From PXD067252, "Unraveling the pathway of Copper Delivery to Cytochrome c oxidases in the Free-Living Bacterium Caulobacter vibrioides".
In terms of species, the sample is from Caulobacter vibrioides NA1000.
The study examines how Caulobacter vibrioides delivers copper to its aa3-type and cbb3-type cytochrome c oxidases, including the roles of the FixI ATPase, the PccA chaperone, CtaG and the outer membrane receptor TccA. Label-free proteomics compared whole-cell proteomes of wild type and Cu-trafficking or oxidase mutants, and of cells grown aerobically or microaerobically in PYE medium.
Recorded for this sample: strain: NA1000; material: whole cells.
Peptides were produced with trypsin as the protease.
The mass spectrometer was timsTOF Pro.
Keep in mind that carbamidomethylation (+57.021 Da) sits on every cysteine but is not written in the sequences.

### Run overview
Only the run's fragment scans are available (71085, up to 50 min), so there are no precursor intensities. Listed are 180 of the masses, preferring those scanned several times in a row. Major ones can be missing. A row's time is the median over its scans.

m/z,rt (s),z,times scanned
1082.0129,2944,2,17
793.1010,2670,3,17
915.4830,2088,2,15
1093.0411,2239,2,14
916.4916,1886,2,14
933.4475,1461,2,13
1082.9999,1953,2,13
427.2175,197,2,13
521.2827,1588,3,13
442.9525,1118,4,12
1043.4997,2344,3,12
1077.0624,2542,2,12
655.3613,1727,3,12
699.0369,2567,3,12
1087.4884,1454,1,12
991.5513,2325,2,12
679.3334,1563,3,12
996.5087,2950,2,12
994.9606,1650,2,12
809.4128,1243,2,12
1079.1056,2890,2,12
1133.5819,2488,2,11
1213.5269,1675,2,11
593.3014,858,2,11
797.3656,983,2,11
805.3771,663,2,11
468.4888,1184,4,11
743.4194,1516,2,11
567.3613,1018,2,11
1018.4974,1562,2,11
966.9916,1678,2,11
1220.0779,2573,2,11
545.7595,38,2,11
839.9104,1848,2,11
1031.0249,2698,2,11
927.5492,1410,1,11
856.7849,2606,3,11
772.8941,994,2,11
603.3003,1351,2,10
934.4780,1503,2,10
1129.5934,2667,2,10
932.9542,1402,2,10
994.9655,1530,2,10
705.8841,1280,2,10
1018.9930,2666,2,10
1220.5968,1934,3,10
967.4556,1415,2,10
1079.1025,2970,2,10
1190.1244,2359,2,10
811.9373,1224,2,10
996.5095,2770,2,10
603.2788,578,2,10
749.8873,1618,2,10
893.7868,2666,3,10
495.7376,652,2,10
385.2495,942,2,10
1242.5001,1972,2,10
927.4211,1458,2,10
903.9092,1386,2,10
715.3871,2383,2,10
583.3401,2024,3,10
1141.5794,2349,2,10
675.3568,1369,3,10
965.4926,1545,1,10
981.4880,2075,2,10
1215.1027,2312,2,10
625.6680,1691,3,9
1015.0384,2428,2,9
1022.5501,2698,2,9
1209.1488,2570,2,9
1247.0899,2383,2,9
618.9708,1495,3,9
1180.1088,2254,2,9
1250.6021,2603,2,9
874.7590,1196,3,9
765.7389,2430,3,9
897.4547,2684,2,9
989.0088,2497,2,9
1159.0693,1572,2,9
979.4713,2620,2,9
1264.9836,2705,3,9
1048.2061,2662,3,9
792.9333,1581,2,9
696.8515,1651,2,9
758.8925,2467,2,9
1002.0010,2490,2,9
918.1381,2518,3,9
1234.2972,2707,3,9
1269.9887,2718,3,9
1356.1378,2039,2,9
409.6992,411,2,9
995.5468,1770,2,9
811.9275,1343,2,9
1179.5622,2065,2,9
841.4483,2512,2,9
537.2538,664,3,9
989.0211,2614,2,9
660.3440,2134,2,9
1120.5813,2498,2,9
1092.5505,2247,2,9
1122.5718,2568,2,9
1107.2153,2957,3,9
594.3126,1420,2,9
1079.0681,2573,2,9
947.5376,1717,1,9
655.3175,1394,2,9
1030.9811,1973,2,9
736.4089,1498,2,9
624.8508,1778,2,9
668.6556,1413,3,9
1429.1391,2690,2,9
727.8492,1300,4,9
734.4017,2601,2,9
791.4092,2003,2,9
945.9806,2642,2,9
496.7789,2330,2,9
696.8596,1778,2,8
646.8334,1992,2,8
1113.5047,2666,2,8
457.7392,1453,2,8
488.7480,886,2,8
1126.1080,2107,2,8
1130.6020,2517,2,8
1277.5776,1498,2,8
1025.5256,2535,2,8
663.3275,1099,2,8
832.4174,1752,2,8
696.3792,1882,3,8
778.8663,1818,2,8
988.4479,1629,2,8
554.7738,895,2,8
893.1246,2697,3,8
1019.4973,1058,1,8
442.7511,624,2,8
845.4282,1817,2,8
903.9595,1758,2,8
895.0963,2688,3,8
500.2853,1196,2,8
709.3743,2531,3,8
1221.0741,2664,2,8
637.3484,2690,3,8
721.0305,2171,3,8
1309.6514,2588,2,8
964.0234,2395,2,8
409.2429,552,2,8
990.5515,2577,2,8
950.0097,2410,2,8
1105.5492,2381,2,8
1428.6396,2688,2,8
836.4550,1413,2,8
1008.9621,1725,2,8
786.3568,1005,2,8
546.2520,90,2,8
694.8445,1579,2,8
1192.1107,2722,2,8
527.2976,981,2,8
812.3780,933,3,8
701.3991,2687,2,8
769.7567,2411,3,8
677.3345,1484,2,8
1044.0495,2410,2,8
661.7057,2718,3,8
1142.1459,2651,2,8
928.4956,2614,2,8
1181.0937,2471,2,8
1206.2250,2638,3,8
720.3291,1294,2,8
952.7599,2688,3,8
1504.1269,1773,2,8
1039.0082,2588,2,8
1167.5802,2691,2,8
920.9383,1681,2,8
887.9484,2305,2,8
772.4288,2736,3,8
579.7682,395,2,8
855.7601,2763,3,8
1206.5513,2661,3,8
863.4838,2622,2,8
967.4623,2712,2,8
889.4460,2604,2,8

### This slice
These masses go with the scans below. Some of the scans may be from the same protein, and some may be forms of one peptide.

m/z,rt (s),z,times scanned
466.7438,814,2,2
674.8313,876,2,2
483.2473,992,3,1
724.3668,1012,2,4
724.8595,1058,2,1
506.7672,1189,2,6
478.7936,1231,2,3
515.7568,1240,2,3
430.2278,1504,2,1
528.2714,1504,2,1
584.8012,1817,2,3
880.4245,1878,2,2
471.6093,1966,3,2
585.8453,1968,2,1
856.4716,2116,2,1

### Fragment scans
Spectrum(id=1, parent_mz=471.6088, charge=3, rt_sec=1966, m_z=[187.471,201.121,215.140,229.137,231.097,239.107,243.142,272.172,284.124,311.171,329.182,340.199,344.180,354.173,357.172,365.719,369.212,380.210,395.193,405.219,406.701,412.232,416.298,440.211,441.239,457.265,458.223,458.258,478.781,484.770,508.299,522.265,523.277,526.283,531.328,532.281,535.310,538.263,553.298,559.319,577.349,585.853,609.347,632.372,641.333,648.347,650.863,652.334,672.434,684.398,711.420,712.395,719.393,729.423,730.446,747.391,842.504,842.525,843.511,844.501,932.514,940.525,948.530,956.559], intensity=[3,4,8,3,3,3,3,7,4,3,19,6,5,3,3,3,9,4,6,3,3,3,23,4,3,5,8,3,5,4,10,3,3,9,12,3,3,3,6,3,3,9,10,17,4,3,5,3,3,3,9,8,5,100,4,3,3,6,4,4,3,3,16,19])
Peptide call: IETINIPTDKIR
Estimated confidence: secure, 99%
Protein: Polyribonucleotide nucleotidyltransferase (pnp, B8GWZ0)
What each peak is: 416.298 y3; 531.328 y4; 632.372 y5; 729.423 y6; 842.504 y7; 956.559 y8; 478.781 y8^2+; 585.853 y10^2+; 344.180 b3; 457.265 b4; 684.398 b6; 711.420 y6-H2O; 712.395 y6-NH3; 553.298 b5-H2O; 215.140 a2; 231.097 ET internal; 311.171 TIN-H2O internal; 329.182 TIN internal; 458.223 ETIN internal; 458.258 TDKI internal

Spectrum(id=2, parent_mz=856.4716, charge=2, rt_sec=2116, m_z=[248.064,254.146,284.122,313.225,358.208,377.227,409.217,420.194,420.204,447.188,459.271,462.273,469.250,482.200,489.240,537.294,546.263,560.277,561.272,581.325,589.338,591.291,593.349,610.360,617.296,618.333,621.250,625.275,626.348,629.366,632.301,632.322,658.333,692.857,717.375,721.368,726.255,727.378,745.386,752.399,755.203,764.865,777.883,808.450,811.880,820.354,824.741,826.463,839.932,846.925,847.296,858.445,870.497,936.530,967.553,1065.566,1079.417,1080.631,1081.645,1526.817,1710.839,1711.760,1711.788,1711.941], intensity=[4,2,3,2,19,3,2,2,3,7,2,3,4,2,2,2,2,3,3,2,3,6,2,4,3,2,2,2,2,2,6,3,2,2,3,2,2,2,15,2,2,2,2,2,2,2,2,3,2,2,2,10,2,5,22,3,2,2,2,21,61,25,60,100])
Peptide call: GKPADYIPQLATVPGGK
Estimated confidence: probable, 90%
Protein: Glutaminase (glsA, B8GYE8)
What each peak is: 358.208 y4; 629.366 y7; 870.497 y9; 967.553 y10; 1080.631 y11; 1526.817 y15; 632.301 b6; 745.386 b7; 727.378 b7-H2O; 1065.566 b10-H2O; 1711.941 p

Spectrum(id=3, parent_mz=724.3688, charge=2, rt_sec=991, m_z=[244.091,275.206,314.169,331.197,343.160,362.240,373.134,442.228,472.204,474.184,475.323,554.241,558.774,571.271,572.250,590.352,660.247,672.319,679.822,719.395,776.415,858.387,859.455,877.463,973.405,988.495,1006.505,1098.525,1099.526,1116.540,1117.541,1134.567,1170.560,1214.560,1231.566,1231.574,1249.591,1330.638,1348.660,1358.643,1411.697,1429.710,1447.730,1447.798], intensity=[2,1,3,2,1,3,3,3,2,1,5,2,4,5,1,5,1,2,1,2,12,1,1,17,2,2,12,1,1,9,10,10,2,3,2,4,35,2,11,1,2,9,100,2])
Peptide call: VVDQETGEDLSKK
Estimated confidence: secure, 99%
Protein: Polyribonucleotide nucleotidyltransferase (pnp, B8GWZ0)
What each peak is: 275.206 y2; 362.240 y3; 475.323 y4; 590.352 y5; 719.395 y6; 776.415 y7; 877.463 y8; 1006.505 y9; 1134.567 y10; 1249.591 y11; 1348.660 y12; 314.169 b3; 442.228 b4; 571.271 b5; 672.319 b6; 858.387 b8; 973.405 b9; 859.455 y8-H2O; 988.495 y9-H2O; 1116.540 y10-H2O; 1117.541 y10-NH3; 558.774 y10-H2O^2+; 1231.574 y11-H2O; 1330.638 y12-H2O; 554.241 b5-NH3; 1447.730 p; 244.091 DQ internal; 343.160 VDQ internal; 373.134 DQE internal; 472.204 VDQE internal; 474.184 DQET internal

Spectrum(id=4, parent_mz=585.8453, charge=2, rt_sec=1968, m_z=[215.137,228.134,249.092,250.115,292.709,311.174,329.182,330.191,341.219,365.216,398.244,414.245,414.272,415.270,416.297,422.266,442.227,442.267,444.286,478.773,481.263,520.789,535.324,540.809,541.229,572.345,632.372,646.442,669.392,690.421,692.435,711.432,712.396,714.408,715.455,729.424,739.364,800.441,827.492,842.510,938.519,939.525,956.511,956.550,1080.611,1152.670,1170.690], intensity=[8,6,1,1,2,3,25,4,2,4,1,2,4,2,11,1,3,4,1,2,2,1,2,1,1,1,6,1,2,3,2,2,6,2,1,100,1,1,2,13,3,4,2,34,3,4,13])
Compared with scan 1, this peptide measures about 242.13 Da lighter. Shared peaks include scan 1's y3, y5, y6, y7, y8 and y8^2+. Moved by the same mass: scan 1's b4 to 215.137 (b2 here), b6 to 442.267 (b4 here).
Peptide call: TINIPTDKIR
Estimated confidence: secure, 99%
Protein: Polyribonucleotide nucleotidyltransferase (pnp, B8GWZ0)
What each peak is: 416.297 y3; 632.372 y5; 729.424 y6; 365.216 y6^2+; 842.510 y7; 956.550 y8; 478.773 y8^2+; 535.324 y9^2+; 215.137 b2; 329.182 b3; 442.267 b4; 712.396 y6-NH3; 939.525 y8-NH3; 311.174 b3-H2O; 414.272 a4; 1170.690 p; 228.134 IN internal; 341.219 INI internal; 442.227 PTDK internal

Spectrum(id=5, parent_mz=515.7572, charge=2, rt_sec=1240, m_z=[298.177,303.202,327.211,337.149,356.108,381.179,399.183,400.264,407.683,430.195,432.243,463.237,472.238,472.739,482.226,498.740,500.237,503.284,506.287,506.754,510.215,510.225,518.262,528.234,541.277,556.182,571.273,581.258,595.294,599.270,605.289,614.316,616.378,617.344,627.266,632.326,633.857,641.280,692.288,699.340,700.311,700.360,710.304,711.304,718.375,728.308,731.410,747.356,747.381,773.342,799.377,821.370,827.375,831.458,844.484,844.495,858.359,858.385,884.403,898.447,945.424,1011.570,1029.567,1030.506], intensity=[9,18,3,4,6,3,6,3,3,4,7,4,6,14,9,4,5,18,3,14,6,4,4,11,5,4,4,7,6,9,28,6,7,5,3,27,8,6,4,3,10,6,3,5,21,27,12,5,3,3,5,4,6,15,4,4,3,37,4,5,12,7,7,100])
Peptide call: SIT(-h2o)DEAEVGK
Estimated confidence: favoured, 65%
Next best: S(-h2o)ITDEAEVGK, outside chance, 20%; other, outside chance, 15%
Protein: Polyribonucleotide nucleotidyltransferase (pnp, B8GWZ0)
What each peak is (best match): 303.202 y3; 432.243 y4; 503.284 y5; 632.326 y6; 747.356 y7; 472.238 y9^2+; 399.183 b4; 528.234 b5; 599.270 b6; 728.308 b7; 827.375 b8; 884.403 b9; 614.316 y6-H2O; 463.237 y9-H2O^2+; 381.179 b4-H2O; 510.215 b5-H2O; 581.258 b6-H2O; 710.304 b7-H2O; 500.237 a5; 571.273 a6; 700.311 a7; 506.754 p-H2O^2+; 1030.506 p

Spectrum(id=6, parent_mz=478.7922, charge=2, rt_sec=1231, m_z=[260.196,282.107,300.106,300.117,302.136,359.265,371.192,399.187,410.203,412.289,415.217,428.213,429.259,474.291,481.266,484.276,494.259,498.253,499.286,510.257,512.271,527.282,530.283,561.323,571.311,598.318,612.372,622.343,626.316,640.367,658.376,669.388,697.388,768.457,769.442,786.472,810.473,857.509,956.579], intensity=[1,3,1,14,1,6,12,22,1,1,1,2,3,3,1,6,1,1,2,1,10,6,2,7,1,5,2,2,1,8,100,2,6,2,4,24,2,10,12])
Peptide call: VAKPSDVLK
Estimated confidence: secure, 99%
Protein: Polyribonucleotide nucleotidyltransferase (pnp, B8GWZ0)
What each peak is: 260.196 y2; 359.265 y3; 474.291 y4; 561.323 y5; 658.376 y6; 786.472 y7; 857.509 y8; 429.259 y8^2+; 598.318 b6; 697.388 b7; 810.473 b8; 640.367 y6-H2O; 768.457 y7-H2O; 769.442 y7-NH3; 669.388 a7; 956.579 p; 282.107 PSD-H2O internal; 300.117 PSD internal; 302.136 SDV internal; 399.187 PSDV internal; 415.217 SDVL internal; 428.213 KPSD internal; 512.271 PSDVL internal

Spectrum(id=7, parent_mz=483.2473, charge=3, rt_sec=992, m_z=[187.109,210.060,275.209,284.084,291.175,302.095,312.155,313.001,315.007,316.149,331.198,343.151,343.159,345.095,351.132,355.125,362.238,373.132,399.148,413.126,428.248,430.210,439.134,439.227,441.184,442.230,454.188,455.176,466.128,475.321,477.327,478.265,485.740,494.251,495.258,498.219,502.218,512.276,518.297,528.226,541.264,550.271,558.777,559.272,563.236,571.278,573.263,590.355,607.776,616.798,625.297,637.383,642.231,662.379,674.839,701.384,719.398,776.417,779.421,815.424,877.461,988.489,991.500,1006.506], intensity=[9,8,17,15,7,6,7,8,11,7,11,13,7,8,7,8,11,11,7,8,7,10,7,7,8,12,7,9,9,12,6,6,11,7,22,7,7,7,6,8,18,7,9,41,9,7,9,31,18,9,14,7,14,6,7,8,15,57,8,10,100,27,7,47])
The same neutral mass as scan 3, at another charge and at about the same time. The peaks in common include scan 3's y2, y3, y4, y5, y6, y7, y8 and y9.
Peptide call: VVDQETGEDLSKK
Estimated confidence: secure, 99%
Protein: Polyribonucleotide nucleotidyltransferase (pnp, B8GWZ0)
What each peak is: 275.209 y2; 362.238 y3; 475.321 y4; 590.355 y5; 719.398 y6; 776.417 y7; 877.461 y8; 439.227 y8^2+; 1006.506 y9; 625.297 y11^2+; 674.839 y12^2+; 442.230 b4; 571.278 b5; 701.384 y6-H2O; 988.489 y9-H2O; 558.777 y10-H2O^2+; 559.272 y10-NH3^2+; 616.798 y11-NH3^2+; 316.149 DLS internal; 343.159 VDQ internal

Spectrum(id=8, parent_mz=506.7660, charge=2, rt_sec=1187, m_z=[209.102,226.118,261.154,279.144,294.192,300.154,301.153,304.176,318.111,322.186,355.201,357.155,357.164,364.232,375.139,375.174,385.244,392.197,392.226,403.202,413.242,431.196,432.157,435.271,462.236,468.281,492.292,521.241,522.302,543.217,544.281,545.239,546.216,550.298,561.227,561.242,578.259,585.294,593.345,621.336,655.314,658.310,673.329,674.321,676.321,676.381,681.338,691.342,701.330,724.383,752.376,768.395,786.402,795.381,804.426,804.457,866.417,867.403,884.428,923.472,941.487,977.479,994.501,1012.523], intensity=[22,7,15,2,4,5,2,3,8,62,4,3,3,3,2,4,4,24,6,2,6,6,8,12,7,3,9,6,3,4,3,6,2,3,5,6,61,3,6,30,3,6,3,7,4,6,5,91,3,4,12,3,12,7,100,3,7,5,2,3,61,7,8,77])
Peptide call: AHILGEMNK
Estimated confidence: secure, 99%
Protein: Polyribonucleotide nucleotidyltransferase (pnp, B8GWZ0)
What each peak is: 261.154 y2; 392.197 y3; 521.241 y4; 578.259 y5; 691.342 y6; 804.426 y7; 941.487 y8; 209.102 b2; 322.186 b3; 435.271 b4; 492.292 b5; 621.336 b6; 752.376 b7; 866.417 b8; 561.227 y5-NH3; 673.329 y6-H2O; 674.321 y6-NH3; 923.472 y8-H2O; 462.236 y8-H2O^2+; 304.176 b3-H2O; 294.192 a3; 724.383 a7; 1012.523 p; 300.154 LGE internal; 318.111 GEM internal; 364.232 HIL internal; 413.242 ILGE internal; 431.196 LGEM internal; 432.157 GEMN internal

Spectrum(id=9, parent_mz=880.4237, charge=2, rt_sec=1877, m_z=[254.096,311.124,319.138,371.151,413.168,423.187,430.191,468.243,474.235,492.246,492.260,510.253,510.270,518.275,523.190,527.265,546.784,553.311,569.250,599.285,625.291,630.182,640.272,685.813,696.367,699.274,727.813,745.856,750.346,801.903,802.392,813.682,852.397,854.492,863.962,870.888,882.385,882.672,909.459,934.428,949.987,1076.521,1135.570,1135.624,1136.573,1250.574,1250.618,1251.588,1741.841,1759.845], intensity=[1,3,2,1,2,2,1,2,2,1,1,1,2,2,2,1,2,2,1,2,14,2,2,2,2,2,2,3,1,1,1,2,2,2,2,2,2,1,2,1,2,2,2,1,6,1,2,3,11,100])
Peptide call: GTITHDPEAVVAAYCR
Estimated confidence: uncertain, 55%
Next best: GTLTHDPEAVVAAYCR, outside chance, 35%
Protein: Glutaminase (glsA, B8GYE8)
What each peak is (best match): 569.250 y4; 909.459 y8; 1135.570 y10; 1250.574 y11; 510.270 b5; 625.291 b6; 685.813 y12-NH3^2+; 492.260 b5-H2O; 1759.845 p

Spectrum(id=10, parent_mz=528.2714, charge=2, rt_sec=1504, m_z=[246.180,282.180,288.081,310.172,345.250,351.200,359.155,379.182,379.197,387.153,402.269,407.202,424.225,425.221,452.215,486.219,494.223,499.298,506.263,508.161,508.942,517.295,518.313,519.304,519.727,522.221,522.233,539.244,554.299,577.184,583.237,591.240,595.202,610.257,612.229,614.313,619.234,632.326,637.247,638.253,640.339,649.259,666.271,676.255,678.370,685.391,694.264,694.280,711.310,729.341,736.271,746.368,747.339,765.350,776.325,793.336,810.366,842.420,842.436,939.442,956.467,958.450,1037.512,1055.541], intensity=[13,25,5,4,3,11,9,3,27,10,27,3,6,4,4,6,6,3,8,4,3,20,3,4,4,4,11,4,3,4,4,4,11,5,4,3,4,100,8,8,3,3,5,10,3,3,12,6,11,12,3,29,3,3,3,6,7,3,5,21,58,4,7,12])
Peptide call: VD(-h2o)INDDGVVK
Estimated confidence: probable, 90%
Protein: Polyribonucleotide nucleotidyltransferase (pnp, B8GWZ0)
What each peak is: 246.180 y2; 345.250 y3; 402.269 y4; 517.295 y5; 632.326 y6; 746.368 y7; 956.467 y9; 310.172 b3; 424.225 b4; 539.244 b5; 810.366 b8; 614.313 y6-H2O; 729.341 y7-NH3; 842.420 y8-NH3; 939.442 y9-NH3; 522.221 b5-NH3; 637.247 b6-NH3; 694.264 b7-NH3; 793.336 b8-NH3; 282.180 a3; 1055.541 p; 288.081 DDG internal; 387.153 DDGV internal

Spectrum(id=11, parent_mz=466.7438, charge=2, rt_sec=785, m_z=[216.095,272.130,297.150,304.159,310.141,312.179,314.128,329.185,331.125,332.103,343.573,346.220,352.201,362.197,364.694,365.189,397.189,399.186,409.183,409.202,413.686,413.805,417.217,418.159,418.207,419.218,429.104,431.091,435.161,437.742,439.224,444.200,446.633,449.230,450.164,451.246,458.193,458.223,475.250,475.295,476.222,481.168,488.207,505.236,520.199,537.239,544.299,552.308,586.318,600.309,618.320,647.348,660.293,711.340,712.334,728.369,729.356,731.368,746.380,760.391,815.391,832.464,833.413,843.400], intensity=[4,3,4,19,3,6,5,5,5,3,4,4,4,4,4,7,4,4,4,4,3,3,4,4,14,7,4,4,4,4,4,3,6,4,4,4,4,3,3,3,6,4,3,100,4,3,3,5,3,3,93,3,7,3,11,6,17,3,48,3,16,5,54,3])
Peptide call: VSQISNER
Estimated confidence: secure, 99%
Protein: Polyribonucleotide nucleotidyltransferase (pnp, B8GWZ0)
What each peak is: 304.159 y2; 418.207 y3; 505.236 y4; 618.320 y5; 746.380 y6; 833.413 y7; 417.217 y7^2+; 488.207 y4-NH3; 600.309 y5-H2O; 728.369 y6-H2O; 729.356 y6-NH3; 364.694 y6-H2O^2+; 815.391 y7-H2O; 297.150 b3-H2O; 458.223 p-NH3^2+; 329.185 SQI internal; 331.125 SNE internal

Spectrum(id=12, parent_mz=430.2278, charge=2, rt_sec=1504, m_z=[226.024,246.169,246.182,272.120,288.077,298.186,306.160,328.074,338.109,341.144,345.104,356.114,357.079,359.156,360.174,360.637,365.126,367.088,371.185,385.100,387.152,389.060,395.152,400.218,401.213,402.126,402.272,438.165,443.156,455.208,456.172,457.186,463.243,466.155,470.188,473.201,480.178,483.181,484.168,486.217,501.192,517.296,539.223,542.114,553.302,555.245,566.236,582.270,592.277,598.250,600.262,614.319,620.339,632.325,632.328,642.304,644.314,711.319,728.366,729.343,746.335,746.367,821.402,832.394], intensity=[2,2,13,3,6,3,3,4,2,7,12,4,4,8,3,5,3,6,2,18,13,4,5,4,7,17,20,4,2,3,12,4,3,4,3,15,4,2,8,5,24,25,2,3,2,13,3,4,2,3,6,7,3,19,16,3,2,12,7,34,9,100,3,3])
Relative to scan 10, this peptide measures about 196.09 Da lighter. The peaks in common include scan 10's y2, y4, y5, y6 and y7.
Peptide call: INDDGVVK
Estimated confidence: secure, 99%
Protein: Polyribonucleotide nucleotidyltransferase (pnp, B8GWZ0)
What each peak is: 246.182 y2; 402.272 y4; 517.296 y5; 632.325 y6; 746.367 y7; 614.319 y6-H2O; 728.366 y7-H2O; 729.343 y7-NH3; 345.104 NDD internal; 387.152 DDGV internal; 402.126 NDDG internal

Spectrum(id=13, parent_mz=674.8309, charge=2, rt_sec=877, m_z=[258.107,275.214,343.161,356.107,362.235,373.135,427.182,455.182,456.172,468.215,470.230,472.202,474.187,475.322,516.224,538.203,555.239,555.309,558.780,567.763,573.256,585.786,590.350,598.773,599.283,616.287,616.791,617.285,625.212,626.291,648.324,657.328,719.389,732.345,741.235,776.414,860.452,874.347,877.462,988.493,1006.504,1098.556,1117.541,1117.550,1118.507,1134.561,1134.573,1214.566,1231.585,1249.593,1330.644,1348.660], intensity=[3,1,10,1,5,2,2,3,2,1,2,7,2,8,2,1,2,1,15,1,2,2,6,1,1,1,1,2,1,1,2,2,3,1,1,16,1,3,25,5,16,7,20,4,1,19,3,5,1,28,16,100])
Against scan 7, this peptide measures about 99.07 Da lighter. Shared peaks include scan 7's y3, y4, y5, y6, y7, y8 and y9. Moved by the same mass: that scan's b4 to 343.161 (b3 here), b5 to 472.202 (b4 here).
Peptide call: VDQETGEDLSKK
Estimated confidence: secure, 99%
Protein: Polyribonucleotide nucleotidyltransferase (pnp, B8GWZ0)
What each peak is: 362.235 y3; 475.322 y4; 590.350 y5; 719.389 y6; 776.414 y7; 877.462 y8; 1006.504 y9; 1134.561 y10; 1249.593 y11; 343.161 b3; 472.202 b4; 573.256 b5; 874.347 b8; 988.493 y9-H2O; 1117.541 y10-NH3; 558.780 y10-H2O^2+; 1231.585 y11-H2O; 616.287 y11-H2O^2+; 616.791 y11-NH3^2+; 455.182 b4-NH3; 555.239 b5-H2O; 1348.660 p; 258.107 QE internal; 373.135 DQE internal

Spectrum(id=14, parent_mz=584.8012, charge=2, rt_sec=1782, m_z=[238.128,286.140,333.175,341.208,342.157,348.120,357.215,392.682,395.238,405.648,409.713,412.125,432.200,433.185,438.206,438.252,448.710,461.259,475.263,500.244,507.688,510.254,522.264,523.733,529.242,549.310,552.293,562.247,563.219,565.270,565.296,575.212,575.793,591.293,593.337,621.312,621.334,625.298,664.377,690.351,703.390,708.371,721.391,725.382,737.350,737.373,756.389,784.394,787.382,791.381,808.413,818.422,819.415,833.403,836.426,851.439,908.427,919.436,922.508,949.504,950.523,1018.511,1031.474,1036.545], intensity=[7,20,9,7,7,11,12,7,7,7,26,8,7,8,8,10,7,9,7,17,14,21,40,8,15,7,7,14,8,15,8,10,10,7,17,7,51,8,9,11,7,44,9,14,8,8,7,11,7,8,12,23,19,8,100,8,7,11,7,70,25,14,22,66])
Peptide call: DGLVHVSQISN
Estimated confidence: secure, 99%
Protein: Polyribonucleotide nucleotidyltransferase (pnp, B8GWZ0)
What each peak is: 333.175 y3; 784.394 y7; 286.140 b3; 522.264 b5; 621.334 b6; 708.371 b7; 836.426 b8; 949.504 b9; 475.263 b9^2+; 1036.545 b10; 690.351 b7-H2O; 818.422 b8-H2O; 819.415 b8-NH3; 409.713 b8-H2O^2+; 510.254 b10-NH3^2+; 593.337 a6; 575.793 p-H2O^2+

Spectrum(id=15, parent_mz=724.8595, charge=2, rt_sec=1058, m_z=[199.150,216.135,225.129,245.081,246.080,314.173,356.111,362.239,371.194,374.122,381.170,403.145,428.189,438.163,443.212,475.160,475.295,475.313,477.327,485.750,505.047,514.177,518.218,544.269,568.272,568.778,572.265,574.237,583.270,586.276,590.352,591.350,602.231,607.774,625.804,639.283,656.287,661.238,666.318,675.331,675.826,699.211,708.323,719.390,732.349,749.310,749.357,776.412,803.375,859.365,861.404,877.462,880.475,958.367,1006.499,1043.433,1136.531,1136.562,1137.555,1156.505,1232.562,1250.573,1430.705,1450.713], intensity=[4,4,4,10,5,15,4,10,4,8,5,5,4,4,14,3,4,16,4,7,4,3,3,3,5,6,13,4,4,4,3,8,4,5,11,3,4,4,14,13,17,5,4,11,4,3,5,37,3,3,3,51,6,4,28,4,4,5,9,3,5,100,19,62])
Relative to scan 3, the neutral mass is about 0.98 Da heavier. The peaks in common include that scan's b3, y3, y5, y6, y7, y8 and y9. Moved by the same mass: that scan's b4 to 443.212, b5 to 572.265, b8 to 859.365, y11 to 1250.573.
Peptide call: VVDQ(deam)ETGEDLSKK
Estimated confidence: secure, 99%
Protein: Polyribonucleotide nucleotidyltransferase (pnp, B8GWZ0)
What each peak is: 362.239 y3; 590.352 y5; 719.390 y6; 776.412 y7; 877.462 y8; 1006.499 y9; 568.272 y10^2+; 1250.573 y11; 675.331 y12^2+; 314.173 b3; 443.212 b4; 572.265 b5; 859.365 b8; 1232.562 y11-H2O; 666.318 y12-H2O^2+; 656.287 b6-NH3; 1156.505 b11-H2O; 216.135 SK internal; 356.111 DQ(deam)E-H2O internal; 374.122 DQ(deam)E internal; 403.145 TGED internal; 568.778 y10^2+ 13C

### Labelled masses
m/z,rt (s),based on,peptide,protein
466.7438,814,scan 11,VSQISNER,pnp
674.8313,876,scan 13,VDQETGEDLSKK,pnp
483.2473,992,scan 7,VVDQETGEDLSKK,pnp
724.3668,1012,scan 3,VVDQETGEDLSKK,pnp
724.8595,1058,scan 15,VVDQ(deam)ETGEDLSKK,pnp
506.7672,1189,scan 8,AHILGEMNK,pnp
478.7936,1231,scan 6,VAKPSDVLK,pnp
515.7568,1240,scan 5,SIT(-h2o)DEAEVGK (site uncertain),pnp
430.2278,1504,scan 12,INDDGVVK,pnp
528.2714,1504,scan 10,VD(-h2o)INDDGVVK,pnp
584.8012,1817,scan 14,DGLVHVSQISN,pnp
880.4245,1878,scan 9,GTITHDPEAVVAAYCR (I or L uncertain),glsA
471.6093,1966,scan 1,IETINIPTDKIR,pnp
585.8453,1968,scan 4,TINIPTDKIR,pnp
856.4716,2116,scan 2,GKPADYIPQLATVPGGK,glsA

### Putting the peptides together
- Scans 1, 3, 4, 5, 6, 7, 8, 10, 11, 12, 13, 14 and 15: 11 peptides of Polyribonucleotide nucleotidyltransferase (pnp, B8GWZ0). These scans cover residues 533-541, 557-568, 589-598, 616-625, 648-669 and 693-705 of its 712 residues.
- Scans 2 and 9: 2 peptides of Glutaminase (glsA, B8GYE8). These scans cover residues 24-40 and 177-192 of its 306 residues.